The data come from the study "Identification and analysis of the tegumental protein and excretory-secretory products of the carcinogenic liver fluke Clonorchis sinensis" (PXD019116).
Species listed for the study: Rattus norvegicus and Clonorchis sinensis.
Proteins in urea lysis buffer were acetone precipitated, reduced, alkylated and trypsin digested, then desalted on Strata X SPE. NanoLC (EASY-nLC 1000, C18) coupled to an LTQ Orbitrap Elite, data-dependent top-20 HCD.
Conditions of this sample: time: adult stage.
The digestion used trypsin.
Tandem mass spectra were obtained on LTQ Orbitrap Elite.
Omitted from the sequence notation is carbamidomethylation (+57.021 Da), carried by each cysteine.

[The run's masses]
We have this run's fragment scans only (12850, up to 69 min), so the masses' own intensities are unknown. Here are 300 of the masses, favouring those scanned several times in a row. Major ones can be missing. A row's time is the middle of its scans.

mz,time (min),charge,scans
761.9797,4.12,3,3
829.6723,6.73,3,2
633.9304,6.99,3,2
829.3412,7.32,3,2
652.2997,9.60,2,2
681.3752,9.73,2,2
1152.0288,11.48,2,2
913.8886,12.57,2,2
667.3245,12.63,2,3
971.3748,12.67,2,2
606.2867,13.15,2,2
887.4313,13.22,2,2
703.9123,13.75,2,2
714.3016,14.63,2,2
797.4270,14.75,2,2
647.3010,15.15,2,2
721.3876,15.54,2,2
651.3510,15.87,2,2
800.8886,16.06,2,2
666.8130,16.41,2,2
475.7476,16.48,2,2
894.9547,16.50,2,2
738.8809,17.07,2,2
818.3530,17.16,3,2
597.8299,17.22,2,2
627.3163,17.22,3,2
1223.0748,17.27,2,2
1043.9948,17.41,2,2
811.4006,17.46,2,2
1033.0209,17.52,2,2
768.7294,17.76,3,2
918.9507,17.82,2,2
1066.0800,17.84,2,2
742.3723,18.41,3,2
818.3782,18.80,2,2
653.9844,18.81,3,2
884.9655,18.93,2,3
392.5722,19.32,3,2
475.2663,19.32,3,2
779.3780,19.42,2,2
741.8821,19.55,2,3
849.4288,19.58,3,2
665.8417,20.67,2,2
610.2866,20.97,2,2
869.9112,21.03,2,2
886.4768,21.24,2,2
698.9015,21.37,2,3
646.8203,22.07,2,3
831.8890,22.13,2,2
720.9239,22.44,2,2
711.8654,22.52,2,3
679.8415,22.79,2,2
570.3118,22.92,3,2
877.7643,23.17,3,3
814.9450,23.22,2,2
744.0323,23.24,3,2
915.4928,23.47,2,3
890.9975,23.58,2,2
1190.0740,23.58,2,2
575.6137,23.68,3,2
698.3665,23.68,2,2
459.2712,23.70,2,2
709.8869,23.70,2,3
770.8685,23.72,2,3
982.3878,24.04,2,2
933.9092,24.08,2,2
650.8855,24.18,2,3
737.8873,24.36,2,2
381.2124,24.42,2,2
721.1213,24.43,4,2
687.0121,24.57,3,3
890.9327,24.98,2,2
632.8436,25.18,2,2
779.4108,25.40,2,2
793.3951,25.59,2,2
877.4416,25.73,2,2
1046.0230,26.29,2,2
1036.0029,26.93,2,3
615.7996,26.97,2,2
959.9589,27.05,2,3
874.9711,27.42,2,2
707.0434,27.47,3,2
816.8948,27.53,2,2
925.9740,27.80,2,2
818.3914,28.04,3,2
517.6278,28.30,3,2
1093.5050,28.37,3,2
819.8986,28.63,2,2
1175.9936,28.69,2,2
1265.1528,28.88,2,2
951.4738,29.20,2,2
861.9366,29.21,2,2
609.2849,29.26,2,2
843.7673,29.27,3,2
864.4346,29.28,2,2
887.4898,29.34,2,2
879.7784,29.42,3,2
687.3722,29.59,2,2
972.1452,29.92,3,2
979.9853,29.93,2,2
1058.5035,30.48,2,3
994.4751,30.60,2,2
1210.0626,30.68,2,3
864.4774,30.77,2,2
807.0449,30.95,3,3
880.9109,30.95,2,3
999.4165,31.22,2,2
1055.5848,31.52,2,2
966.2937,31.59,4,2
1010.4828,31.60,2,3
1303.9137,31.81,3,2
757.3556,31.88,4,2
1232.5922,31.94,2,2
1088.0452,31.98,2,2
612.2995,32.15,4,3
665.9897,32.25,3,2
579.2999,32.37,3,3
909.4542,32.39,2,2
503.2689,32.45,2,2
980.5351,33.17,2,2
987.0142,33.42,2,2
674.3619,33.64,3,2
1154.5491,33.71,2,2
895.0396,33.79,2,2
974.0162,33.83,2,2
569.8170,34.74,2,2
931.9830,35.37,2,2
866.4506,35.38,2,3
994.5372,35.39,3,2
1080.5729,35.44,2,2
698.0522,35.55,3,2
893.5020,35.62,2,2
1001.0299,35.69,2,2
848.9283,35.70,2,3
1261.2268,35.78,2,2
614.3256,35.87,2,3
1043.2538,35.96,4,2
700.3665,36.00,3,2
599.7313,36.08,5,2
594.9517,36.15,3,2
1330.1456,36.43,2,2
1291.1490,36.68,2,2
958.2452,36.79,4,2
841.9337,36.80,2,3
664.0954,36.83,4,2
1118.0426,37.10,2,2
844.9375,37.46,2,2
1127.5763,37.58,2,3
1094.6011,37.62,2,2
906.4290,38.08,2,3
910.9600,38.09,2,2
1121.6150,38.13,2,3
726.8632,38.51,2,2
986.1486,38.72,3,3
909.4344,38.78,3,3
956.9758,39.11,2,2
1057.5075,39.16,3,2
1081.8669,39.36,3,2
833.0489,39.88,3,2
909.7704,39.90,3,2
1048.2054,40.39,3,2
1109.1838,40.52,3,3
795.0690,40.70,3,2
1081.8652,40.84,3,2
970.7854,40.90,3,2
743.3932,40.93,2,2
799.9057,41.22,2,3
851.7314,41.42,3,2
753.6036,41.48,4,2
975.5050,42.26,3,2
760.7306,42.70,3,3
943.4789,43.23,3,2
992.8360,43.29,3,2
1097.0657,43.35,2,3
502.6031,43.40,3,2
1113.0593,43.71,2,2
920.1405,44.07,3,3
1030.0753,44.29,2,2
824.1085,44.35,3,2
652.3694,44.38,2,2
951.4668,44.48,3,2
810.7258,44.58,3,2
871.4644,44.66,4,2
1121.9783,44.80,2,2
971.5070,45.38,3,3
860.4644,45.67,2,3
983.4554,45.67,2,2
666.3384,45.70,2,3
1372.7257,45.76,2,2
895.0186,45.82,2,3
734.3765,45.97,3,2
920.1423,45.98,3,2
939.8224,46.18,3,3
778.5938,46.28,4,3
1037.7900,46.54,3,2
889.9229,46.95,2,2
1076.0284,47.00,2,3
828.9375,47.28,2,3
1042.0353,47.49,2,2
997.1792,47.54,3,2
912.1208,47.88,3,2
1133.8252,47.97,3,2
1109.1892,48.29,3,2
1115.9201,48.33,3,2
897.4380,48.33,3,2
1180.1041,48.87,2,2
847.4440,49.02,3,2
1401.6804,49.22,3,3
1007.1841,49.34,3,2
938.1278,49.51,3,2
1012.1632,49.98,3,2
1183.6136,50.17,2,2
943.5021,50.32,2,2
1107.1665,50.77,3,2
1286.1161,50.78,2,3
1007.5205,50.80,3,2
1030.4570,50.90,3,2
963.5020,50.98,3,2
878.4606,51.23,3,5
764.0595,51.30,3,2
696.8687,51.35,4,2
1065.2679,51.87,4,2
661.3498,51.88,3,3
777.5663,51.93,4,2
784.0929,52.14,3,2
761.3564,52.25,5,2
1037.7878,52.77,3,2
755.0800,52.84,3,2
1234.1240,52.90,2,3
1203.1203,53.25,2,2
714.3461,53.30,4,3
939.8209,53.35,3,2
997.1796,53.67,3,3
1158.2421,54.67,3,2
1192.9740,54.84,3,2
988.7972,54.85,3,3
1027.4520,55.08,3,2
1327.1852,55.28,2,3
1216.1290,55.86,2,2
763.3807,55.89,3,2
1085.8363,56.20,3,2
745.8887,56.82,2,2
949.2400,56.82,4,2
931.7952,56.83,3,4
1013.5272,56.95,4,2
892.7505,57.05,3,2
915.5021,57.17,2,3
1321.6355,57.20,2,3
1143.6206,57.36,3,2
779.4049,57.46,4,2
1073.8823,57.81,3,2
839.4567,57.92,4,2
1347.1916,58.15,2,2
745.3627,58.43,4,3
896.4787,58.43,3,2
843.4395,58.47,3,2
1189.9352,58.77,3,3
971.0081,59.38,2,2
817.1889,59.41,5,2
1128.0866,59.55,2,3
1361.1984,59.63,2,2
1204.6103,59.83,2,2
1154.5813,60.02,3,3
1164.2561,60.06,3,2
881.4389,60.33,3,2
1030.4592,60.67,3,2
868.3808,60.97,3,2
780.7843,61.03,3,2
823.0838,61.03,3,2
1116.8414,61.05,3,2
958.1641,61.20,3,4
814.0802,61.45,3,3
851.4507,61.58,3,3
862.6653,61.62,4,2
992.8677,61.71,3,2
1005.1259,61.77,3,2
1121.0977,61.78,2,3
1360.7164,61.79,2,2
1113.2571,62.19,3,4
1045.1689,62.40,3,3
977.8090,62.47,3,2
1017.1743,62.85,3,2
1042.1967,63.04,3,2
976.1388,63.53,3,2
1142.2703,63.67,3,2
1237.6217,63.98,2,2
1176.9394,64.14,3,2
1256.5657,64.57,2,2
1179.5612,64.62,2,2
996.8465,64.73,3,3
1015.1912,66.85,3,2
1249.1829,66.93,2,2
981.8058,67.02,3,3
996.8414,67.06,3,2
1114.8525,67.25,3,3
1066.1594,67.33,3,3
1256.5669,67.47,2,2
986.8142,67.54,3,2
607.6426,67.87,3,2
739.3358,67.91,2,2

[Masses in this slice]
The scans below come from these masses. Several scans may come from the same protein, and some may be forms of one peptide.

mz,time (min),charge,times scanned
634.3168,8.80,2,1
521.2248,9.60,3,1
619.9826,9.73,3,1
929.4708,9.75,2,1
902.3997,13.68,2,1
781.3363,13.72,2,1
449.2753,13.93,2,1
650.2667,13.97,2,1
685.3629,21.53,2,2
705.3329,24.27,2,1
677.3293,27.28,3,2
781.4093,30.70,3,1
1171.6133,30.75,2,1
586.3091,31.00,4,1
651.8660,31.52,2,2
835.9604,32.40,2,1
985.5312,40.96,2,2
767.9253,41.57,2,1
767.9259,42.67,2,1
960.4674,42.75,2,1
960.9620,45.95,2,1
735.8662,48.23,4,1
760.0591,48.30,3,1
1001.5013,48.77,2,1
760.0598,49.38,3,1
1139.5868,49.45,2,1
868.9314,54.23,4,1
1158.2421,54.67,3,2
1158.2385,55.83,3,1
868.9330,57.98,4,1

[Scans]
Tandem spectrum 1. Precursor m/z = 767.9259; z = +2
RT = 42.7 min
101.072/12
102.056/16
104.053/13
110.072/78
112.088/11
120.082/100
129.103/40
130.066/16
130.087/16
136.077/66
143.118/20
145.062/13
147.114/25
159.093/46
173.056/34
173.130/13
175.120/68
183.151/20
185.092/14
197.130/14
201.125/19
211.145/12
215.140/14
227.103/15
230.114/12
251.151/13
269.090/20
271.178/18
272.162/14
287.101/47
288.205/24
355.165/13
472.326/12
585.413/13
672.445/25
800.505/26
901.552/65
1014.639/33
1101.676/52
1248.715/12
Ranking: {"DGNFSLTQSLAILR": "high, 99%"}
Source protein: glutathione transferase (CSKR_111935, Q25595)
Peak annotations: 175.120 [y1 +R] | 288.205 [y2 +L] | 472.326 [y4 +AI] | 585.413 [y5 +L] | 672.445 [y6 +S] | 800.505 [y7 +Q] | 901.552 [y8 +T] | 1014.639 [y9 +L] | 1101.676 [y10 +S] | 173.056 [b2 +DG] | 287.101 [b3 +N] | 271.178 [y2-17] | 269.090 [b3-18] | 145.062 [a2] | 173.130 [internal SL-28] | 197.130 [internal LT-18] | 201.125 [internal SL] | 215.140 [internal LT] | 230.114 [internal TQ] | 272.162 [internal SLA] | 101.072 [imm Q] | 112.088 [imm R-17] | 120.082 [imm F]

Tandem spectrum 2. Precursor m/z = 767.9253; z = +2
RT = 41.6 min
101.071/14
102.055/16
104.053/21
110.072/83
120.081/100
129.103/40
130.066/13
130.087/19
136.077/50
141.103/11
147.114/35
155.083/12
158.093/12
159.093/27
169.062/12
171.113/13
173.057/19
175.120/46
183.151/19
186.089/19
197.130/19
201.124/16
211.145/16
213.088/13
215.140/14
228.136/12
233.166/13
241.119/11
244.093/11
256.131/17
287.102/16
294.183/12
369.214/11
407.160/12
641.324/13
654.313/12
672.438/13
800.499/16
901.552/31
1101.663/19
Same precursor as scan 1. The peaks in common include that scan's b2, b3, y1, y6, y7, y8 and y10.
Ranking: {"DGNFSLTQSLAILR": "high, 99%"}
Source protein: glutathione transferase (CSKR_111935, Q25595)
Peak annotations: 175.120 [y1 +R] | 672.438 [y6] | 800.499 [y7 +Q] | 901.552 [y8 +T] | 1101.663 [y10 +SL] | 173.057 [b2 +DG] | 287.102 [b3 +N] | 158.093 [y1-17] | 101.071 [imm Q] | 120.081 [imm F]

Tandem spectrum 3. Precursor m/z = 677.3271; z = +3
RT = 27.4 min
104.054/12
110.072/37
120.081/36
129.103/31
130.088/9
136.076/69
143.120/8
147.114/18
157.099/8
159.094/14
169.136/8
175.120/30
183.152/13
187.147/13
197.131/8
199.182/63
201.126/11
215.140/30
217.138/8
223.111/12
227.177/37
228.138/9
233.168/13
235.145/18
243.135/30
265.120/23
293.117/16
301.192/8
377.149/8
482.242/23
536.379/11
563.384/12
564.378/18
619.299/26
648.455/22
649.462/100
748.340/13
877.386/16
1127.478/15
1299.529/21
Ranking: {"LLLEYVGDSYEEHSYGR": "high, 99%"}
Source protein: glutathione transferase (CSKR_111935, Q25595)
Peak annotations: 175.120 [y1 +R] | 482.242 [y4 +SYG] | 619.299 [y5 +H] | 748.340 [y6 +E] | 877.386 [y7 +E] | 1127.478 [y9 +SY] | 1299.529 [y11 +GD] | 227.177 [b2 +LL] | 199.182 [a2] | 110.072 [imm H] | 136.076 [imm Y]

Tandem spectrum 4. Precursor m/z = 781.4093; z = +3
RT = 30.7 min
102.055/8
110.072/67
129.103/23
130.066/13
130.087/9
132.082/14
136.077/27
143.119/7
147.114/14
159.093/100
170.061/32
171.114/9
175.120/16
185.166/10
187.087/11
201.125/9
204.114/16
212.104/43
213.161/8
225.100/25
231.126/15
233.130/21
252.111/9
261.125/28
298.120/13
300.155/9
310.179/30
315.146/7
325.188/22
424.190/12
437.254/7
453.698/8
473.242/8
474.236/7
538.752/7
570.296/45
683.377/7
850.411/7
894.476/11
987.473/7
Ranking: {"WQNDKHNLGLELPNLPYYK": "fairly high, 90%"}
Source protein: glutathione transferase (CSKR_111935, Q25595)
Peak annotations: 147.114 [y1 +K] | 310.179 [y2 +Y] | 473.242 [y3 +Y] | 570.296 [y4 +P] | 683.377 [y5 +L] | 894.476 [y7 +PN] | 315.146 [b2 +WQ] | 129.103 [y1-18] | 130.087 [y1-17] | 298.120 [b2-17] | 453.698 [b7-17^2] | 538.752 [b9-17^2] | 143.119 [internal LG-28] | 171.114 [internal LG] | 212.104 [internal PN] | 233.130 [internal PY-28] | 252.111 [internal HN] | 261.125 [internal PY] | 300.155 [internal GLE] | 325.188 [internal LPN] | 424.190 [internal PYY] | 102.055 [imm E] | 110.072 [imm H] | 136.077 [imm Y] | 159.093 [imm W]
Probable co-eluting peptide: HSLVVLADEVYQHNVYSPDR, 3+, precursor 781.06. Ions: 175.120 [y1] | 225.100 [b2] | 437.254 [b4] | 474.236 [y4] | 850.411 [y7] | 987.473 [y8]

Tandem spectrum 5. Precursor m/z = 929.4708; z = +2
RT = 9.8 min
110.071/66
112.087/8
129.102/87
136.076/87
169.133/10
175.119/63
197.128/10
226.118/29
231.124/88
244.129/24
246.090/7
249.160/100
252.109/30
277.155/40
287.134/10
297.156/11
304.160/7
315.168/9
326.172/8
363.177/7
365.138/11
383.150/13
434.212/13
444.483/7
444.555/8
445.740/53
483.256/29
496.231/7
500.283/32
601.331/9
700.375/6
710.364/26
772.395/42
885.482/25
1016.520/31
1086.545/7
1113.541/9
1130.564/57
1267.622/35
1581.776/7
Ranking: {"YIADKHNMIGNTPVER": "high, 99%"}
Source protein: glutathione transferase (CSKR_111935, Q25595)
Peak annotations: 175.119 [y1 +R] | 304.160 [y2 +E] | 500.283 [y4 +PV] | 601.331 [y5 +T] | 772.395 [y7 +GN] | 885.482 [y8 +I] | 1016.520 [y9 +M] | 1130.564 [y10 +N] | 1267.622 [y11 +H] | 1581.776 [y14 +ADK] | 277.155 [b2 +YI] | 1086.545 [b9] | 287.134 [y2-17] | 483.256 [y4-17] | 1113.541 [y10-17] | 710.364 [b6-18] | 249.160 [a2] | 169.133 [internal PV-28] | 197.128 [internal PV] | 244.129 [internal DK] | 246.090 [internal NM] | 252.109 [internal HN] | 315.168 [internal ADK] | 326.172 [internal PVE] | 383.150 [internal HNM] | 496.231 [internal HNMI] | 110.071 [imm H] | 112.087 [imm R-17] | 136.076 [imm Y]

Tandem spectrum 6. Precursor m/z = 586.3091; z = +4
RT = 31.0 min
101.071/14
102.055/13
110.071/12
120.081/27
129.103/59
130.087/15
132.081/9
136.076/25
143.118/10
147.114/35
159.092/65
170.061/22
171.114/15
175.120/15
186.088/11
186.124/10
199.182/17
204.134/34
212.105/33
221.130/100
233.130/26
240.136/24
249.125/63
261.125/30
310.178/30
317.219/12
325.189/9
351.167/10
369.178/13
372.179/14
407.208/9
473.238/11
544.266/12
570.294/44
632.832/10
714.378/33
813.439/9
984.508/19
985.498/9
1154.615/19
The same neutral mass as scan 4, at another charge and at about the same time. The peaks in common include scan 4's y1, y2, y3 and y4.
Ranking: {"WQNDKHNLGLELPNLPYYK": "low, 60%"}
Source protein: glutathione transferase (CSKR_111935, Q25595), if the peptide is right
Peak annotations: 147.114 [y1 +K] | 310.178 [y2 +Y] | 473.238 [y3 +Y] | 570.294 [y4 +P] | 129.103 [y1-18] | 130.087 [y1-17] | 325.189 [internal LPN] | 101.071 [imm Q] | 102.055 [imm E] | 110.071 [imm H] | 136.076 [imm Y] | 159.092 [imm W]

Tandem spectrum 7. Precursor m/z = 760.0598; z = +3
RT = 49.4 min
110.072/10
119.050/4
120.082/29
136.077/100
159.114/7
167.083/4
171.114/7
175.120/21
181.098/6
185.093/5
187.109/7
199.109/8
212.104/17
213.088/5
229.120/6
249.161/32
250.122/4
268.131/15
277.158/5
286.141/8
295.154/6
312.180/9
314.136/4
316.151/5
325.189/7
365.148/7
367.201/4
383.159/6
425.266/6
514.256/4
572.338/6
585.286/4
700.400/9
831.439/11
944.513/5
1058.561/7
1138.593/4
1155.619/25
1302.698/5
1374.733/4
Ranking: {"YLDPTSVEAFPNLMQFIHR": "high, 99%"}
Source protein: glutathione transferase (CSKR_111935, Q25595)
Peak annotations: 175.120 [y1 +R] | 312.180 [y2 +H] | 425.266 [y3 +I] | 572.338 [y4 +F] | 700.400 [y5 +Q] | 831.439 [y6 +M] | 944.513 [y7 +L] | 1058.561 [y8 +N] | 1155.619 [y9 +P] | 1302.698 [y10 +F] | 277.158 [b2 +YL] | 295.154 [y2-17] | 1138.593 [y9-17] | 249.161 [a2] | 159.114 [internal SV-28] | 171.114 [internal PT-28] | 181.098 [internal PT-18] | 185.093 [internal DP-28] | 187.109 [internal SV] | 199.109 [internal PT] | 212.104 [internal PN] | 213.088 [internal DP] | 229.120 [internal LD] | 268.131 [internal PTS-18] | 286.141 [internal PTS] | 314.136 [internal DPT] | 316.151 [internal SVE] | 325.189 [internal PNL] | 514.256 [internal PTSVE] | 110.072 [imm H] | 120.082 [imm F] | 136.077 [imm Y]

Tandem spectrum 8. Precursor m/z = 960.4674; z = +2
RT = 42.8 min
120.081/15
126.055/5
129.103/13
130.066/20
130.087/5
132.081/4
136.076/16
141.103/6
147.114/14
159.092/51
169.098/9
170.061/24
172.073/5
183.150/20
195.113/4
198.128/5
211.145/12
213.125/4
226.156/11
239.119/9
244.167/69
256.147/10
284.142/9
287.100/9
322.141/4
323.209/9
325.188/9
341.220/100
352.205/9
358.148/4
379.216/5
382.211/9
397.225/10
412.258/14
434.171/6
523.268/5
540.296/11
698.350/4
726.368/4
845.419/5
Ranking: {"WPLNGWSAYFGGGDAPPK": "fairly high, 90%"}
Source protein: glutathione transferase (CSKR_111935, Q25595)
Peak annotations: 147.114 [y1 +K] | 244.167 [y2 +P] | 341.220 [y3 +P] | 412.258 [y4 +A] | 698.350 [y8] | 845.419 [y9 +F] | 284.142 [b2 +WP] | 397.225 [b3 +L] | 129.103 [y1-18] | 130.087 [y1-17] | 226.156 [y2-18] | 323.209 [y3-18] | 379.216 [b3-18] | 256.147 [a2] | 141.103 [internal AP-28] | 169.098 [internal AP] | 172.073 [internal NG] | 183.150 [internal PL-28] | 195.113 [internal PP] | 211.145 [internal PL] | 287.100 [internal GGGD] | 322.141 [internal SAY] | 325.188 [internal PLN] | 382.211 [internal PLNG] | 120.081 [imm F] | 136.076 [imm Y] | 159.092 [imm W]

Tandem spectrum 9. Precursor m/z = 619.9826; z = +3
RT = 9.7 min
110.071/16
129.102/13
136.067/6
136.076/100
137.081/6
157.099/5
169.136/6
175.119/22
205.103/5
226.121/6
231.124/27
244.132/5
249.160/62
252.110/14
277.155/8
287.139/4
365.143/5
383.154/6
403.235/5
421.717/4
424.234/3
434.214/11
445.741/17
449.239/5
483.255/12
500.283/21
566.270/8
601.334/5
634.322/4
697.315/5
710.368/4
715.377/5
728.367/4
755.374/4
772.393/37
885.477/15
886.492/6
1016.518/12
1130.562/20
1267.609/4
Same neutral mass as scan 5, in a different charge state and at about the same time. Recurring here: scan 5's y1, y4, y5, y7, y8, y9, y10 and y11.
Ranking: {"YIADKHNMIGNTPVER": "high, 99%"}
Source protein: glutathione transferase (CSKR_111935, Q25595)
Peak annotations: 175.119 [y1 +R] | 403.235 [y3 +VE] | 500.283 [y4 +P] | 601.334 [y5 +T] | 715.377 [y6 +N] | 772.393 [y7 +G] | 885.477 [y8 +I] | 1016.518 [y9 +M] | 1130.562 [y10 +N] | 1267.609 [y11 +H] | 634.322 [y11^2] | 277.155 [b2 +YI] | 728.367 [b6] | 421.717 [b7^2 +N] | 287.139 [y2-17] | 483.255 [y4-17] | 755.374 [y7-17] | 710.368 [b6-18] | 249.160 [a2] | 252.110 [internal HN] | 110.071 [imm H] | 136.076 [imm Y] | 137.081 [imm Y M+1]

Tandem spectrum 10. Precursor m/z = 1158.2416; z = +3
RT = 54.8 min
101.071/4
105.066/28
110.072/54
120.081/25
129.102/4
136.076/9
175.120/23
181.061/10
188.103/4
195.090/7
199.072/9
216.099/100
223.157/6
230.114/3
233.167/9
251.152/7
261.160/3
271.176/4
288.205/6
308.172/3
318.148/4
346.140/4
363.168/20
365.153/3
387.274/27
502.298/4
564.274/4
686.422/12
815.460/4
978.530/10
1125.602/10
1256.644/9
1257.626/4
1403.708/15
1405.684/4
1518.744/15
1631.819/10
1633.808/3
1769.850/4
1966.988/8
Ranking: {"SQFLGNNSYLHGSTPTHLDFMFYEALDVIR": "high, 99%"}
Source protein: glutathione transferase (CSKR_111935, Q25595)
Peak annotations: 175.120 [y1 +R] | 288.205 [y2 +I] | 387.274 [y3 +V] | 502.298 [y4 +D] | 686.422 [y6 +AL] | 815.460 [y7 +E] | 978.530 [y8 +Y] | 1125.602 [y9 +F] | 1256.644 [y10 +M] | 1403.708 [y11 +F] | 1518.744 [y12 +D] | 1631.819 [y13 +L] | 1966.988 [y16 +PTH] | 216.099 [b2 +SQ] | 363.168 [b3 +F] | 271.176 [y2-17] | 199.072 [b2-17] | 346.140 [b3-17] | 188.103 [a2] | 195.090 [internal HG] | 223.157 [internal LH-28] | 233.167 [internal FL-28] | 251.152 [internal LH] | 261.160 [internal FL] | 308.172 [internal LHG] | 101.071 [imm Q] | 110.072 [imm H] | 120.081 [imm F] | 136.076 [imm Y]

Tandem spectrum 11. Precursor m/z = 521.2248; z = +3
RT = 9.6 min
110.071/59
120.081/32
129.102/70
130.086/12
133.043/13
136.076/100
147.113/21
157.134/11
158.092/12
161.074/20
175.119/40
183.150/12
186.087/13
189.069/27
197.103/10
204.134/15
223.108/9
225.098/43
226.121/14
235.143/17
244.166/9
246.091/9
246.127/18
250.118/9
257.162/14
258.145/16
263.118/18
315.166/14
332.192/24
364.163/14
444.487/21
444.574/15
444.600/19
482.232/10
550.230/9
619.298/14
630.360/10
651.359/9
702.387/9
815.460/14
Relative to scan 3, the neutral mass is about 468.31 Da lighter. The peaks in common include scan 3's y1, y4 and y5.
Ranking: {"YVGDSYEEHSYGR": "low, 55%"}
Source protein: glutathione transferase (CSKR_111935, Q25595), if the peptide is right
Peak annotations: 175.119 [y1 +R] | 482.232 [y4 +SYG] | 619.298 [y5 +H] | 158.092 [y1-17] | 235.143 [a2] | 110.071 [imm H] | 136.076 [imm Y]

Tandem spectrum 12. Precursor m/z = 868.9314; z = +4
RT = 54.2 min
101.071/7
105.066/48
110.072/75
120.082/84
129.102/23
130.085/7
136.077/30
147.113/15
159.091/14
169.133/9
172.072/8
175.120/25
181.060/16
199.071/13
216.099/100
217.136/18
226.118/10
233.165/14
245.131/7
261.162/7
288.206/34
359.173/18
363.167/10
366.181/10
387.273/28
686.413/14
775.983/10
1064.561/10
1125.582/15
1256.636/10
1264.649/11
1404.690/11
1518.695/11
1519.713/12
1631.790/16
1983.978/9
Same neutral mass as scan 10, at another charge. Recurring here: that scan's b3, y1, y2, y3, y6, y9, y10 and y13.
Ranking: {"SQFLGNNSYLHGSTPTHLDFMFYEALDVIR": "fairly high, 90%"}
Source protein: glutathione transferase (CSKR_111935, Q25595)
Peak annotations: 175.120 [y1 +R] | 288.206 [y2 +I] | 387.273 [y3 +V] | 686.413 [y6 +ALD] | 1125.582 [y9 +FYE] | 1256.636 [y10 +M] | 1631.790 [y13 +LDF] | 216.099 [b2 +SQ] | 363.167 [b3 +F] | 1404.690 [y24-18^2] | 199.071 [b2-17] | 172.072 [internal GN] | 233.165 [internal FL-28] | 261.162 [internal FL] | 366.181 [internal HLD] | 101.071 [imm Q] | 110.072 [imm H] | 120.082 [imm F] | 136.077 [imm Y]

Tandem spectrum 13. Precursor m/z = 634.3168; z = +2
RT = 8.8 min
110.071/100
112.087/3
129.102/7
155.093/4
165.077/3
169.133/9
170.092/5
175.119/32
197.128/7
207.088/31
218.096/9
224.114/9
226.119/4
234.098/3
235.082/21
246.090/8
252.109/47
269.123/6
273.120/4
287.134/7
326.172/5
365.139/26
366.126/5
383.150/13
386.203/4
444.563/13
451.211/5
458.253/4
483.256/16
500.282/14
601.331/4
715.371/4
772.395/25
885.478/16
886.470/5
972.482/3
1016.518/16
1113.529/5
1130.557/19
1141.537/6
Against scan 9, this peptide measures about 590.31 Da lighter. The peaks in common include that scan's y1, y4, y5, y6, y7, y8, y9 and y10.
Ranking: {"HNMIGNTPVER": "high, 99%"}
Source protein: glutathione transferase (CSKR_111935, Q25595)
Peak annotations: 175.119 [y1 +R] | 500.282 [y4 +PVE] | 601.331 [y5 +T] | 715.371 [y6 +N] | 772.395 [y7 +G] | 885.478 [y8 +I] | 1016.518 [y9 +M] | 1130.557 [y10 +N] | 252.109 [b2 +HN] | 383.150 [b3 +M] | 287.134 [y2-17] | 386.203 [y3-17] | 483.256 [y4-17] | 1113.529 [y10-17] | 234.098 [b2-18] | 235.082 [b2-17] | 365.139 [b3-18] | 366.126 [b3-17] | 224.114 [a2] | 169.133 [internal PV-28] | 197.128 [internal PV] | 218.096 [internal NM-28] | 246.090 [internal NM] | 273.120 [internal GNT] | 326.172 [internal PVE] | 110.071 [imm H] | 112.087 [imm R-17]

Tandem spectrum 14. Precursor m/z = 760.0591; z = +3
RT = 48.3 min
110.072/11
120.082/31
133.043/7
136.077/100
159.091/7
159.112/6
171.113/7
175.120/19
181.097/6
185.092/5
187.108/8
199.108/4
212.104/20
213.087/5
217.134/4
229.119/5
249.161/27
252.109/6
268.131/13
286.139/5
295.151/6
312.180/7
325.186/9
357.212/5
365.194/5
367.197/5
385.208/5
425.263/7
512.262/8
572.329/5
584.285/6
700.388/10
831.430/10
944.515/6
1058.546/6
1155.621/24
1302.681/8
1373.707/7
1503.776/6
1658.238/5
Same precursor as scan 7. Recurring here: scan 7's y3, y4, y5, y6, y7, y8, y9 and y10.
Ranking: {"YLDPTSVEAFPNLMQFIHR": "high, 99%"}
Source protein: glutathione transferase (CSKR_111935, Q25595)
Peak annotations: 175.120 [y1 +R] | 312.180 [y2 +H] | 425.263 [y3 +I] | 572.329 [y4 +F] | 700.388 [y5 +Q] | 831.430 [y6 +M] | 944.515 [y7 +L] | 1058.546 [y8 +N] | 1155.621 [y9 +P] | 1302.681 [y10 +F] | 1373.707 [y11 +A] | 295.151 [y2-17] | 249.161 [a2] | 159.112 [internal SV-28] | 171.113 [internal PT-28] | 181.097 [internal PT-18] | 185.092 [internal DP-28] | 187.108 [internal SV] | 199.108 [internal PT] | 212.104 [internal PN] | 213.087 [internal DP] | 229.119 [internal LD] | 268.131 [internal PTS-18] | 286.139 [internal PTS] | 325.186 [internal PNL] | 385.208 [internal PTSV] | 584.285 [internal PNLMQ] | 110.072 [imm H] | 120.082 [imm F] | 136.077 [imm Y]

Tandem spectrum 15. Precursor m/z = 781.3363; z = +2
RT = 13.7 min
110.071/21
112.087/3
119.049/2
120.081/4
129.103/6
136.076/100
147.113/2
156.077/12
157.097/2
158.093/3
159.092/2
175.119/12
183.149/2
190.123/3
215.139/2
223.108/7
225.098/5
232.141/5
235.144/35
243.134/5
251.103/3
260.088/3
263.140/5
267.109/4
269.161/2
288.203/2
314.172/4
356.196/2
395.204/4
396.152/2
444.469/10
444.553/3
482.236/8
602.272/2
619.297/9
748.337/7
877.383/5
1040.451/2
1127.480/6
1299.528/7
Against scan 3, the neutral mass is about 468.30 Da lighter. Recurring here: that scan's y1, y4, y5, y6, y7, y9 and y11.
Ranking: {"YVGDSYEEHSYGR": "high, 99%"}
Source protein: glutathione transferase (CSKR_111935, Q25595)
Peak annotations: 175.119 [y1 +R] | 232.141 [y2 +G] | 395.204 [y3 +Y] | 482.236 [y4 +S] | 619.297 [y5 +H] | 748.337 [y6 +E] | 877.383 [y7 +E] | 1040.451 [y8 +Y] | 1127.480 [y9 +S] | 1299.528 [y11 +GD] | 263.140 [b2 +YV] | 158.093 [y1-17] | 602.272 [y5-17] | 235.144 [a2] | 129.103 [internal VG-28] | 157.097 [internal VG] | 223.108 [internal SY-28] | 225.098 [internal HS] | 251.103 [internal SY] | 260.088 [internal GDS] | 267.109 [internal EH] | 396.152 [internal EEH] | 110.071 [imm H] | 112.087 [imm R-17] | 136.076 [imm Y]

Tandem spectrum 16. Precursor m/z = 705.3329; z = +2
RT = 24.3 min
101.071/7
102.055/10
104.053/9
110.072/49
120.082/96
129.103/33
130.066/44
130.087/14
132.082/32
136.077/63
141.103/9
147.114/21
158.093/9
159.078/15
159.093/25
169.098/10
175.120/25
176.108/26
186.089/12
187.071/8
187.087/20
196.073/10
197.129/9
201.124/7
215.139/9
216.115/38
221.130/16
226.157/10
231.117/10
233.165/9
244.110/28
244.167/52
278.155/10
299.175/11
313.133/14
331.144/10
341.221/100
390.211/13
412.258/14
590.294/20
Relative to scan 8, the neutral mass is about 510.27 Da lighter. The peaks in common include scan 8's y1, y2, y3 and y4.
Ranking: {"GWSAYFGGGDAPPK": "medium, 80%"}
Source protein: glutathione transferase (CSKR_111935, Q25595), if the peptide is right
Peak annotations: 147.114 [y1 +K] | 244.167 [y2 +P] | 341.221 [y3 +P] | 412.258 [y4 +A] | 244.110 [b2 +GW] | 331.144 [b3 +S] | 129.103 [y1-18] | 130.087 [y1-17] | 226.157 [y2-18] | 313.133 [b3-18] | 216.115 [a2] | 141.103 [internal AP-28] | 159.078 [internal SA] | 169.098 [internal AP] | 187.071 [internal DA] | 120.082 [imm F] | 136.077 [imm Y] | 159.093 [imm W]

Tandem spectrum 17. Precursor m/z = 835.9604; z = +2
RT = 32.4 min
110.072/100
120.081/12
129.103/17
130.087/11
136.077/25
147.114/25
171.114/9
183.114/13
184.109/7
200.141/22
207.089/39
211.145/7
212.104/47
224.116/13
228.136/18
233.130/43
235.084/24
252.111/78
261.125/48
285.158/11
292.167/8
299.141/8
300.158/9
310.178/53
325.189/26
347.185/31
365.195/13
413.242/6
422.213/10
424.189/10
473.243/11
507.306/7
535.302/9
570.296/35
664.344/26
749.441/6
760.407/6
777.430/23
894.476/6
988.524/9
Relative to scan 4, this peptide measures about 671.30 Da lighter. Recurring here: scan 4's y1, y2, y3, y4 and y7.
Ranking: {"HNLGLELPNLPYYK": "high, 99%"}
Source protein: glutathione transferase (CSKR_111935, Q25595)
Peak annotations: 147.114 [y1 +K] | 310.178 [y2 +Y] | 473.243 [y3 +Y] | 570.296 [y4 +P] | 894.476 [y7 +PNL] | 252.111 [b2 +HN] | 365.195 [b3 +L] | 422.213 [b4 +G] | 535.302 [b5 +L] | 664.344 [b6 +E] | 777.430 [b7 +L] | 988.524 [b9 +PN] | 129.103 [y1-18] | 130.087 [y1-17] | 292.167 [y2-18] | 235.084 [b2-17] | 347.185 [b3-18] | 760.407 [b7-17] | 224.116 [a2] | 507.306 [a5] | 171.114 [internal LG] | 184.109 [internal PN-28] | 200.141 [internal NL-28] | 211.145 [internal LP] | 212.104 [internal PN] | 228.136 [internal NL] | 233.130 [internal PY-28] | 261.125 [internal PY] | 285.158 [internal NLG] | 300.158 [internal GLE] | 325.189 [internal LPN] | 413.242 [internal LGLE] | 424.189 [internal PYY] | 110.072 [imm H] | 136.077 [imm Y]

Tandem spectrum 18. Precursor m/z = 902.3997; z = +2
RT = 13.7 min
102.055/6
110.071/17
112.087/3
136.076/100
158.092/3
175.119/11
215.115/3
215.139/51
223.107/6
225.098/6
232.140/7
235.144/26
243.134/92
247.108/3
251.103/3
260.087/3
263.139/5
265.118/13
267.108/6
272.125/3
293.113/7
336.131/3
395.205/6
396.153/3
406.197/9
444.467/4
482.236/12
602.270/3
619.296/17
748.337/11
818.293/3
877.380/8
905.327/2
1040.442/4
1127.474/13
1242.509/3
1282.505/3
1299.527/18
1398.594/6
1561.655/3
Compared with scan 3, this peptide measures about 226.17 Da lighter. Shared peaks include scan 3's y1, y4, y5, y6, y7, y9 and y11.
Ranking: {"LEYVGDSYEEHSYGR": "high, 99%"}
Source protein: glutathione transferase (CSKR_111935, Q25595)
Peak annotations: 175.119 [y1 +R] | 232.140 [y2 +G] | 395.205 [y3 +Y] | 482.236 [y4 +S] | 619.296 [y5 +H] | 748.337 [y6 +E] | 877.380 [y7 +E] | 1040.442 [y8 +Y] | 1127.474 [y9 +S] | 1242.509 [y10 +D] | 1299.527 [y11 +G] | 1398.594 [y12 +V] | 1561.655 [y13 +Y] | 243.134 [b2 +LE] | 406.197 [b3 +Y] | 158.092 [y1-17] | 215.115 [y2-17] | 602.270 [y5-17] | 1282.505 [y11-17] | 215.139 [a2] | 223.107 [internal SY-28] | 225.098 [internal HS] | 235.144 [internal YV-28] | 251.103 [internal SY] | 260.087 [internal GDS] | 263.139 [internal YV] | 265.118 [internal EY-28] | 267.108 [internal EH] | 272.125 [internal VGD] | 293.113 [internal EY] | 396.153 [internal EEH] | 102.055 [imm E] | 110.071 [imm H] | 112.087 [imm R-17] | 136.076 [imm Y]

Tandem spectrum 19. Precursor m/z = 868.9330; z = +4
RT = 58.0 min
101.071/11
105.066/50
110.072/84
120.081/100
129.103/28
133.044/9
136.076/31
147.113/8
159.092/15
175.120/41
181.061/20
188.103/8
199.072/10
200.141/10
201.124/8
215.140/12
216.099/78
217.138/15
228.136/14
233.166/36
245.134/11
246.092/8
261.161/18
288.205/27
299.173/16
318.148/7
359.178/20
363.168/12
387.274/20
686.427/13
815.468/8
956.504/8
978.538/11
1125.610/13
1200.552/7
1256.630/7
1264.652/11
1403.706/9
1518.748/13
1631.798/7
The same neutral mass as scan 10, at another charge, but 3 min later. Recurring here: scan 10's y6, y7, y8, y9, y10, y11, y12 and y13.
Ranking: {"SQFLGNNSYLHGSTPTHLDFMFYEALDVIR": "fairly high, 90%"}
Source protein: glutathione transferase (CSKR_111935, Q25595)
Peak annotations: 175.120 [y1 +R] | 288.205 [y2 +I] | 387.274 [y3 +V] | 686.427 [y6 +ALD] | 815.468 [y7 +E] | 978.538 [y8 +Y] | 1125.610 [y9 +F] | 1256.630 [y10 +M] | 1403.706 [y11 +F] | 1518.748 [y12 +D] | 1631.798 [y13 +L] | 216.099 [b2 +SQ] | 363.168 [b3 +F] | 199.072 [b2-17] | 188.103 [a2] | 233.166 [internal FL-28] | 261.161 [internal FL] | 101.071 [imm Q] | 110.072 [imm H] | 120.081 [imm F] | 136.076 [imm Y]

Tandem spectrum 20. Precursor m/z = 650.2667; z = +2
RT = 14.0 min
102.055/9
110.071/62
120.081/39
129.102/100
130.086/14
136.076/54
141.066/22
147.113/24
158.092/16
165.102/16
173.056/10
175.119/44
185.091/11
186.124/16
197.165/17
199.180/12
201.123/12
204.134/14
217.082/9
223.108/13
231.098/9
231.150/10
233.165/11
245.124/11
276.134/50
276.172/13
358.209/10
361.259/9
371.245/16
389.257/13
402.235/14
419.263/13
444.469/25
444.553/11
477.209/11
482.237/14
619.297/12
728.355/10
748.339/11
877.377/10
Compared with scan 15, the neutral mass is about 262.14 Da lighter. The peaks in common include that scan's y1, y4, y5, y6 and y7.
Ranking: {"GDSYEEHSYGR": "high, 99%"}
Source protein: glutathione transferase (CSKR_111935, Q25595)
Peak annotations: 175.119 [y1 +R] | 482.237 [y4 +SYG] | 619.297 [y5 +H] | 748.339 [y6 +E] | 877.377 [y7 +E] | 173.056 [b2 +GD] | 158.092 [y1-17] | 102.055 [imm E] | 110.071 [imm H] | 136.076 [imm Y]

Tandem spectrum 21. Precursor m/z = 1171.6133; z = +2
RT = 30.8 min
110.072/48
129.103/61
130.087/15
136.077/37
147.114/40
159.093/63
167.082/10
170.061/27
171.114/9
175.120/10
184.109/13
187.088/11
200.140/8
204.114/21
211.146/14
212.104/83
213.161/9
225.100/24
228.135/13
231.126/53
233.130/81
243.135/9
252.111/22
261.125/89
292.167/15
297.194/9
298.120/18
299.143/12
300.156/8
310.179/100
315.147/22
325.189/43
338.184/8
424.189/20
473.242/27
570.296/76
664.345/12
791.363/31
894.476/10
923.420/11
The same neutral mass as scan 4, in a different charge state and at about the same time. Shared peaks include that scan's b2, y1, y2, y3, y4 and y7.
Ranking: {"WQNDKHNLGLELPNLPYYK": "fairly high, 90%"}
Source protein: glutathione transferase (CSKR_111935, Q25595)
Peak annotations: 147.114 [y1 +K] | 310.179 [y2 +Y] | 473.242 [y3 +Y] | 570.296 [y4 +P] | 894.476 [y7 +PNL] | 315.147 [b2 +WQ] | 923.420 [b7] | 129.103 [y1-18] | 130.087 [y1-17] | 292.167 [y2-18] | 298.120 [b2-17] | 791.363 [b6-18] | 171.114 [internal LG] | 184.109 [internal PN-28] | 200.140 [internal NL-28] | 211.146 [internal LP] | 212.104 [internal PN] | 228.135 [internal NL] | 233.130 [internal PY-28] | 243.135 [internal LE] | 252.111 [internal HN] | 261.125 [internal PY] | 300.156 [internal GLE] | 325.189 [internal LPN] | 424.189 [internal PYY] | 110.072 [imm H] | 136.077 [imm Y] | 159.093 [imm W]

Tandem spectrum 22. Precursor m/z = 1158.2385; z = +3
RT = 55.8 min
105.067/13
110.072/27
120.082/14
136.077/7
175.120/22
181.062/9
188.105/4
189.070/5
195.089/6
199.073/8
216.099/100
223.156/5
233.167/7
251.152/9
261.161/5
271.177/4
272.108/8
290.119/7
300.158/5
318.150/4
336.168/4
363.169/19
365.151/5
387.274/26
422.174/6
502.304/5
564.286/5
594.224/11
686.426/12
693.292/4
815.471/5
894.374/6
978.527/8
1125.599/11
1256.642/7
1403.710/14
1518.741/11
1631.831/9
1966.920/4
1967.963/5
The same neutral mass as scan 12, in a different charge state, but 2 min later. Shared peaks include that scan's b2, b3, y1, y3, y6, y9 and y10.
Ranking: {"SQFLGNNSYLHGSTPTHLDFMFYEALDVIR": "fairly high, 90%"}
Source protein: glutathione transferase (CSKR_111935, Q25595)
Peak annotations: 175.120 [y1 +R] | 387.274 [y3 +VI] | 502.304 [y4 +D] | 686.426 [y6 +AL] | 815.471 [y7 +E] | 978.527 [y8 +Y] | 1125.599 [y9 +F] | 1256.642 [y10 +M] | 1403.710 [y11 +F] | 1518.741 [y12 +D] | 1631.831 [y13 +L] | 216.099 [b2 +SQ] | 363.169 [b3 +F] | 271.177 [y2-17] | 199.073 [b2-17] | 188.105 [a2] | 195.089 [internal HG] | 223.156 [internal LH-28] | 233.167 [internal FL-28] | 251.152 [internal LH] | 261.161 [internal FL] | 300.158 [internal TPT] | 336.168 [internal PTH] | 110.072 [imm H] | 120.082 [imm F] | 136.077 [imm Y]

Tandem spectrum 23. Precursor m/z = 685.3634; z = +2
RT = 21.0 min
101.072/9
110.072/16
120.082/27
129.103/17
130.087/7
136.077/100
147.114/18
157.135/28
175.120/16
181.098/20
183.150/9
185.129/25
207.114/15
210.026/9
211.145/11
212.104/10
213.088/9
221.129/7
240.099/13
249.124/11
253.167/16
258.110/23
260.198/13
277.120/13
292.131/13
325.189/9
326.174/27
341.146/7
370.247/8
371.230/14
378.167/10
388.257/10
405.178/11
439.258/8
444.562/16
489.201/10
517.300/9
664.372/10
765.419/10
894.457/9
Ranking: {"IAYQETFEQLK": "high, 99%"}
Source protein: glutathione transferase (CSKR_111935, Q25595)
Peak annotations: 147.114 [y1 +K] | 260.198 [y2 +L] | 388.257 [y3 +Q] | 517.300 [y4 +E] | 664.372 [y5 +F] | 765.419 [y6 +T] | 894.457 [y7 +E] | 185.129 [b2 +IA] | 129.103 [y1-18] | 130.087 [y1-17] | 370.247 [y3-18] | 371.230 [y3-17] | 157.135 [a2] | 221.129 [internal TF-28] | 240.099 [internal QE-18] | 249.124 [internal TF] | 258.110 [internal QE] | 277.120 [internal FE] | 292.131 [internal YQ] | 378.167 [internal ETF] | 405.178 [internal FEQ] | 101.072 [imm Q] | 120.082 [imm F] | 136.077 [imm Y]

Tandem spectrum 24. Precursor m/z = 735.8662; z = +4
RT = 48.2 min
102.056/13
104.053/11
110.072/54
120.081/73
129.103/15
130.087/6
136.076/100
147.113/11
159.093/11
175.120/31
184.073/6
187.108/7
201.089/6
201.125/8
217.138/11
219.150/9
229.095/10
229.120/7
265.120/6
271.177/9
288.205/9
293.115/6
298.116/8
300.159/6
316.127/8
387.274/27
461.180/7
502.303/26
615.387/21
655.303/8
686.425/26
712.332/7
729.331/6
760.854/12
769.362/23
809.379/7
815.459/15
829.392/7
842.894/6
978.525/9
Compared with scan 22, this peptide measures about 532.26 Da lighter. Recurring here: scan 22's y1, y3, y4, y6, y7 and y8.
Ranking: {"NNSYLHGSTPTHLDFMFYEALDVIR": "high, 99%"}
Source protein: glutathione transferase (CSKR_111935, Q25595)
Peak annotations: 175.120 [y1 +R] | 288.205 [y2 +I] | 387.274 [y3 +V] | 502.303 [y4 +D] | 615.387 [y5 +L] | 686.425 [y6 +A] | 815.459 [y7 +E] | 978.525 [y8 +Y] | 229.095 [b2 +NN] | 316.127 [b3 +S] | 729.331 [b6 +YLH] | 655.303 [b12^2] | 769.362 [b14^2 +LD] | 842.894 [b15^2 +F] | 271.177 [y2-17] | 298.116 [b3-18] | 461.180 [b4-18] | 760.854 [b14-17^2] | 201.089 [internal EA] | 201.125 [internal LD-28] | 229.120 [internal LD] | 265.120 [internal YE-28] | 293.115 [internal YE] | 300.159 [internal TPT] | 102.056 [imm E] | 104.053 [imm M] | 110.072 [imm H] | 120.081 [imm F] | 136.076 [imm Y]

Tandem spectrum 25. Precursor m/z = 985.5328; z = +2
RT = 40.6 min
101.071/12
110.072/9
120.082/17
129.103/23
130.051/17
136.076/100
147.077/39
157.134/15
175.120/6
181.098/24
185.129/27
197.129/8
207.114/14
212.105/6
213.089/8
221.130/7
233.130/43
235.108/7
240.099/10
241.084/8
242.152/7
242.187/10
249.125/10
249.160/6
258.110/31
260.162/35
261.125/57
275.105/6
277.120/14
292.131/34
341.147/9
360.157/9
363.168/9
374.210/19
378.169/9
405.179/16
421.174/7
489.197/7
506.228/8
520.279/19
Ranking: {"IAYQETFEQLKVPYLQ": "low, 40%"}
Source protein: glutathione transferase (CSKR_111935, Q25595), if the peptide is right
Peak annotations: 147.077 [y1 +Q] | 260.162 [y2 +L] | 520.279 [y4 +PY] | 185.129 [b2 +IA] | 130.051 [y1-17] | 242.152 [y2-18] | 157.134 [a2] | 360.157 [internal ETF-18] | 363.168 [internal AYQ] | 374.210 [internal PYL] | 378.169 [internal ETF] | 405.179 [internal FEQ] | 421.174 [internal YQE] | 506.228 [internal QETF] | 101.071 [imm Q] | 120.082 [imm F] | 136.076 [imm Y]

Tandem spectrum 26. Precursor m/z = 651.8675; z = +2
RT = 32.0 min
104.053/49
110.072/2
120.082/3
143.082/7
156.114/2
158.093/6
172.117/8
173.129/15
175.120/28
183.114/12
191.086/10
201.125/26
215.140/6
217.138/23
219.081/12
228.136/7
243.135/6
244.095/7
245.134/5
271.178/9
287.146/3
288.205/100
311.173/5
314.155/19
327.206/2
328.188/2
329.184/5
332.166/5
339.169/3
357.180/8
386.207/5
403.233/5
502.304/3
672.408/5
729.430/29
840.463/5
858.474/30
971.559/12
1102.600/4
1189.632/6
Ranking: {"ISMIEGGLVDLR": "high, 99%"}
Source protein: glutathione transferase (CSKR_111935, Q25595)
Peak annotations: 175.120 [y1 +R] | 288.205 [y2 +L] | 403.233 [y3 +D] | 502.304 [y4 +V] | 672.408 [y6 +GL] | 729.430 [y7 +G] | 858.474 [y8 +E] | 971.559 [y9 +I] | 1102.600 [y10 +M] | 1189.632 [y11 +S] | 201.125 [b2 +IS] | 332.166 [b3 +M] | 158.093 [y1-17] | 271.178 [y2-17] | 386.207 [y3-17] | 840.463 [y8-18] | 183.114 [b2-18] | 314.155 [b3-18] | 173.129 [a2] | 191.086 [internal SM-28] | 215.140 [internal IE-28] | 217.138 [internal MI-28] | 219.081 [internal SM] | 228.136 [internal GGL] | 243.135 [internal IE] | 244.095 [internal EGG] | 245.134 [internal MI] | 327.206 [internal GGLV] | 328.188 [internal LVD] | 357.180 [internal IEGG] | 104.053 [imm M]

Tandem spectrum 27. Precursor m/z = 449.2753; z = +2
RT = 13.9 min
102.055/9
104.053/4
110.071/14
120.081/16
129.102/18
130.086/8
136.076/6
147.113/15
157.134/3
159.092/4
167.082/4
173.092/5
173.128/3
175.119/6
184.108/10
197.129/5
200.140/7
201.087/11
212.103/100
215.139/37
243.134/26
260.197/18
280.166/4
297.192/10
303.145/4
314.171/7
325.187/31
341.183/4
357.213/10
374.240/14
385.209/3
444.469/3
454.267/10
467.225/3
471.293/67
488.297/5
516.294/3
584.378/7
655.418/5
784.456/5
Ranking: {"IEALPNIK": "high, 99%"}
Source protein: glutathione transferase (CSKR_111935, Q25595)
Peak annotations: 147.113 [y1 +K] | 260.197 [y2 +I] | 374.240 [y3 +N] | 471.293 [y4 +P] | 584.378 [y5 +L] | 655.418 [y6 +A] | 784.456 [y7 +E] | 243.134 [b2 +IE] | 314.171 [b3 +A] | 129.102 [y1-18] | 130.086 [y1-17] | 357.213 [y3-17] | 454.267 [y4-17] | 215.139 [a2] | 173.092 [internal EA-28] | 184.108 [internal PN-28] | 201.087 [internal EA] | 212.103 [internal PN] | 325.187 [internal LPN] | 102.055 [imm E]

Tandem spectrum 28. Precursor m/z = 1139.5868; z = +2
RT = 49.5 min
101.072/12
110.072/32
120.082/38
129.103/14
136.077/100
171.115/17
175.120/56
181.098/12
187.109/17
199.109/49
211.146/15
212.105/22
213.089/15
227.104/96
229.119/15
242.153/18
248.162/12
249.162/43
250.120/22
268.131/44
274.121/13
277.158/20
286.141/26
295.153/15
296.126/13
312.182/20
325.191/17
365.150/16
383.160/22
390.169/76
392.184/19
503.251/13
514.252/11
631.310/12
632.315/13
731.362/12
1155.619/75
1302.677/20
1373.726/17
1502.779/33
The same neutral mass as scan 7, in a different charge state and at about the same time. The peaks in common include that scan's b2, y1, y2, y9 and y10.
Ranking: {"YLDPTSVEAFPNLMQFIHR": "fairly high, 90%"}
Source protein: glutathione transferase (CSKR_111935, Q25595)
Peak annotations: 175.120 [y1 +R] | 312.182 [y2 +H] | 1155.619 [y9] | 1302.677 [y10 +F] | 1373.726 [y11 +A] | 1502.779 [y12 +E] | 277.158 [b2 +YL] | 392.184 [b3 +D] | 295.153 [y2-17] | 249.162 [a2] | 171.115 [internal PT-28] | 181.098 [internal PT-18] | 187.109 [internal SV] | 199.109 [internal PT] | 212.105 [internal PN] | 213.089 [internal DP] | 229.119 [internal LD] | 268.131 [internal PTS-18] | 286.141 [internal PTS] | 325.191 [internal PNL] | 514.252 [internal PTSVE] | 731.362 [internal PNLMQF] | 101.072 [imm Q] | 110.072 [imm H] | 120.082 [imm F] | 136.077 [imm Y]

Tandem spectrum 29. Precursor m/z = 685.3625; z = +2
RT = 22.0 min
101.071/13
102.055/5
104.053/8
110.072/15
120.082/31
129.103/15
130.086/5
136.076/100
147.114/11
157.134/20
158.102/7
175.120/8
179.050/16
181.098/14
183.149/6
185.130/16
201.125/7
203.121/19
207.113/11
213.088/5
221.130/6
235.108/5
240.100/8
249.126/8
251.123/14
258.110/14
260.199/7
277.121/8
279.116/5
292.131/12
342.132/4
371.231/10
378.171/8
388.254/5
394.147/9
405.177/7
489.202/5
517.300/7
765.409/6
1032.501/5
The same precursor as scan 23. The peaks in common include that scan's b2, y1, y2, y3, y4 and y6.
Ranking: {"IAYQETFEQLK": "high, 99%"}
Source protein: glutathione transferase (CSKR_111935, Q25595)
Peak annotations: 147.114 [y1 +K] | 260.199 [y2 +L] | 388.254 [y3 +Q] | 517.300 [y4 +E] | 765.409 [y6 +TF] | 185.130 [b2 +IA] | 129.103 [y1-18] | 130.086 [y1-17] | 371.231 [y3-17] | 157.134 [a2] | 207.113 [internal AY-28] | 221.130 [internal TF-28] | 235.108 [internal AY] | 240.100 [internal QE-18] | 249.126 [internal TF] | 258.110 [internal QE] | 277.121 [internal FE] | 292.131 [internal YQ] | 378.171 [internal ETF] | 405.177 [internal FEQ] | 101.071 [imm Q] | 102.055 [imm E] | 120.082 [imm F] | 136.076 [imm Y]

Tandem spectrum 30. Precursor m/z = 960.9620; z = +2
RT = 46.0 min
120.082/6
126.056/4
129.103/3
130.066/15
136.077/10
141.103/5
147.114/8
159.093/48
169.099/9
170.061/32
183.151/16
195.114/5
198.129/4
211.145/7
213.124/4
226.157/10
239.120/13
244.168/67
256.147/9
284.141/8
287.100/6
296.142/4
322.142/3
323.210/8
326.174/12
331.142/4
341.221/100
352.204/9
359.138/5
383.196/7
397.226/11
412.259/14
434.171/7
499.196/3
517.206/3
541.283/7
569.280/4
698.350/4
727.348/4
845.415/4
Relative to scan 8, the neutral mass is about 0.99 Da heavier. Shared peaks include that scan's b2, b3, y1, y2, y3, y4, y8 and y9.
Ranking: {"WPLN[+0.9840]GWSAYFGGGDAPPK": "fairly high, 95%"}
Source protein: glutathione transferase (CSKR_111935, Q25595)
Peak annotations: 147.114 [y1 +K] | 244.168 [y2 +P] | 341.221 [y3 +P] | 412.259 [y4 +A] | 698.350 [y8] | 845.415 [y9 +F] | 284.141 [b2 +WP] | 397.226 [b3 +L] | 569.280 [b5 +N[+0.9840]G] | 129.103 [y1-18] | 226.157 [y2-18] | 323.210 [y3-18] | 256.147 [a2] | 541.283 [a5] | 141.103 [internal AP-28] | 169.099 [internal AP] | 183.151 [internal PL-28] | 195.114 [internal PP] | 211.145 [internal PL] | 287.100 [internal GGGD] | 322.142 [internal SAY] | 326.174 [internal PLN[+0.9840]] | 331.142 [internal GWS] | 359.138 [internal N[+0.9840]GW] | 383.196 [internal PLN[+0.9840]G] | 120.082 [imm F] | 136.077 [imm Y] | 159.093 [imm W]

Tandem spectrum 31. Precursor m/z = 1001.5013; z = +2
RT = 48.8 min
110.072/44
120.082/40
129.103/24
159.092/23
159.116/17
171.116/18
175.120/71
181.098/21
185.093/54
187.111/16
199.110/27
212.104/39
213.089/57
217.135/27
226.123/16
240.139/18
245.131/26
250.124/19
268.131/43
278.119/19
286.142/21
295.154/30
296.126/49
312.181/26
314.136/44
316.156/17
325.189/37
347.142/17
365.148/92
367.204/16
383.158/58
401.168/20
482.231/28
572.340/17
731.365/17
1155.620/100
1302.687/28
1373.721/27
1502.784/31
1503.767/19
Compared with scan 14, this peptide measures about 276.17 Da lighter. Shared peaks include that scan's y1, y2, y4, y9, y10 and y11.
Ranking: {"DPTSVEAFPNLMQFIHR": "high, 99%"}
Source protein: glutathione transferase (CSKR_111935, Q25595)
Peak annotations: 175.120 [y1 +R] | 312.181 [y2 +H] | 572.340 [y4 +FI] | 1155.620 [y9] | 1302.687 [y10 +F] | 1373.721 [y11 +A] | 1502.784 [y12 +E] | 213.089 [b2 +DP] | 314.136 [b3 +T] | 401.168 [b4 +S] | 295.154 [y2-17] | 296.126 [b3-18] | 383.158 [b4-18] | 482.231 [b5-18] | 185.093 [a2] | 286.142 [a3] | 159.116 [internal SV-28] | 171.116 [internal PT-28] | 181.098 [internal PT-18] | 187.111 [internal SV] | 199.110 [internal PT] | 212.104 [internal PN] | 217.135 [internal FP-28] | 245.131 [internal FP] | 325.189 [internal PNL] | 731.365 [internal PNLMQF] | 110.072 [imm H] | 120.082 [imm F]

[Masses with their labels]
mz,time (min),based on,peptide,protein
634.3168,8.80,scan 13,HNMIGNTPVER,glutathione transferase (Q25595)
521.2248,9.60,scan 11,YVGDSYEEHSYGR (uncertain),"glutathione transferase (Q25595), if the peptide is right"
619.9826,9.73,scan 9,YIADKHNMIGNTPVER,glutathione transferase (Q25595)
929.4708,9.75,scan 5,YIADKHNMIGNTPVER,glutathione transferase (Q25595)
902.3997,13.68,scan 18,LEYVGDSYEEHSYGR,glutathione transferase (Q25595)
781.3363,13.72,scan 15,YVGDSYEEHSYGR,glutathione transferase (Q25595)
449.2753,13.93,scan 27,IEALPNIK,glutathione transferase (Q25595)
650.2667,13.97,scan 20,GDSYEEHSYGR,glutathione transferase (Q25595)
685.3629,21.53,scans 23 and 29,IAYQETFEQLK,glutathione transferase (Q25595)
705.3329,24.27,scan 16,GWSAYFGGGDAPPK (uncertain),"glutathione transferase (Q25595), if the peptide is right"
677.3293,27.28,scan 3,LLLEYVGDSYEEHSYGR,glutathione transferase (Q25595)
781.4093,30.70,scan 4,WQNDKHNLGLELPNLPYYK,glutathione transferase (Q25595)
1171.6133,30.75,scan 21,WQNDKHNLGLELPNLPYYK,glutathione transferase (Q25595)
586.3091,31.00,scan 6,WQNDKHNLGLELPNLPYYK (uncertain),"glutathione transferase (Q25595), if the peptide is right"
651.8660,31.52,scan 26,ISMIEGGLVDLR,glutathione transferase (Q25595)
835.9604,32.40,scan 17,HNLGLELPNLPYYK,glutathione transferase (Q25595)
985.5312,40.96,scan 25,IAYQETFEQLKVPYLQ (only a guess),"glutathione transferase (Q25595), if the peptide is right"
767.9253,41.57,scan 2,DGNFSLTQSLAILR,glutathione transferase (Q25595)
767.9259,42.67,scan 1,DGNFSLTQSLAILR,glutathione transferase (Q25595)
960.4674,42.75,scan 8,WPLNGWSAYFGGGDAPPK,glutathione transferase (Q25595)
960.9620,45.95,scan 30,WPLN[+0.9840]GWSAYFGGGDAPPK,glutathione transferase (Q25595)
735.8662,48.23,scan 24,NNSYLHGSTPTHLDFMFYEALDVIR,glutathione transferase (Q25595)
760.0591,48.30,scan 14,YLDPTSVEAFPNLMQFIHR,glutathione transferase (Q25595)
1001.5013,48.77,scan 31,DPTSVEAFPNLMQFIHR,glutathione transferase (Q25595)
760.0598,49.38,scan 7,YLDPTSVEAFPNLMQFIHR,glutathione transferase (Q25595)
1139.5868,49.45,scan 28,YLDPTSVEAFPNLMQFIHR,glutathione transferase (Q25595)
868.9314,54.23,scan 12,SQFLGNNSYLHGSTPTHLDFMFYEALDVIR,glutathione transferase (Q25595)
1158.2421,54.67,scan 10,SQFLGNNSYLHGSTPTHLDFMFYEALDVIR,glutathione transferase (Q25595)
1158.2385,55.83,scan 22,SQFLGNNSYLHGSTPTHLDFMFYEALDVIR,glutathione transferase (Q25595)
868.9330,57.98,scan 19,SQFLGNNSYLHGSTPTHLDFMFYEALDVIR,glutathione transferase (Q25595)

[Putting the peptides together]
- Scans 1, 2, 3, 4, 5, 7, 8, 9, 10, 12, 13, 14, 15, 17, 18, 19, 20, 21, 22, 23, 24, 26, 27, 28, 29, 30 and 31: 17 peptides of glutathione transferase (CSKR_111935, Q25595). These scans cover residues 19-35, 41-89, 92-103, 109-119, 134-190 and 201-218 of its 218 residues. Scans 6, 11, 16 and 25 may belong here too.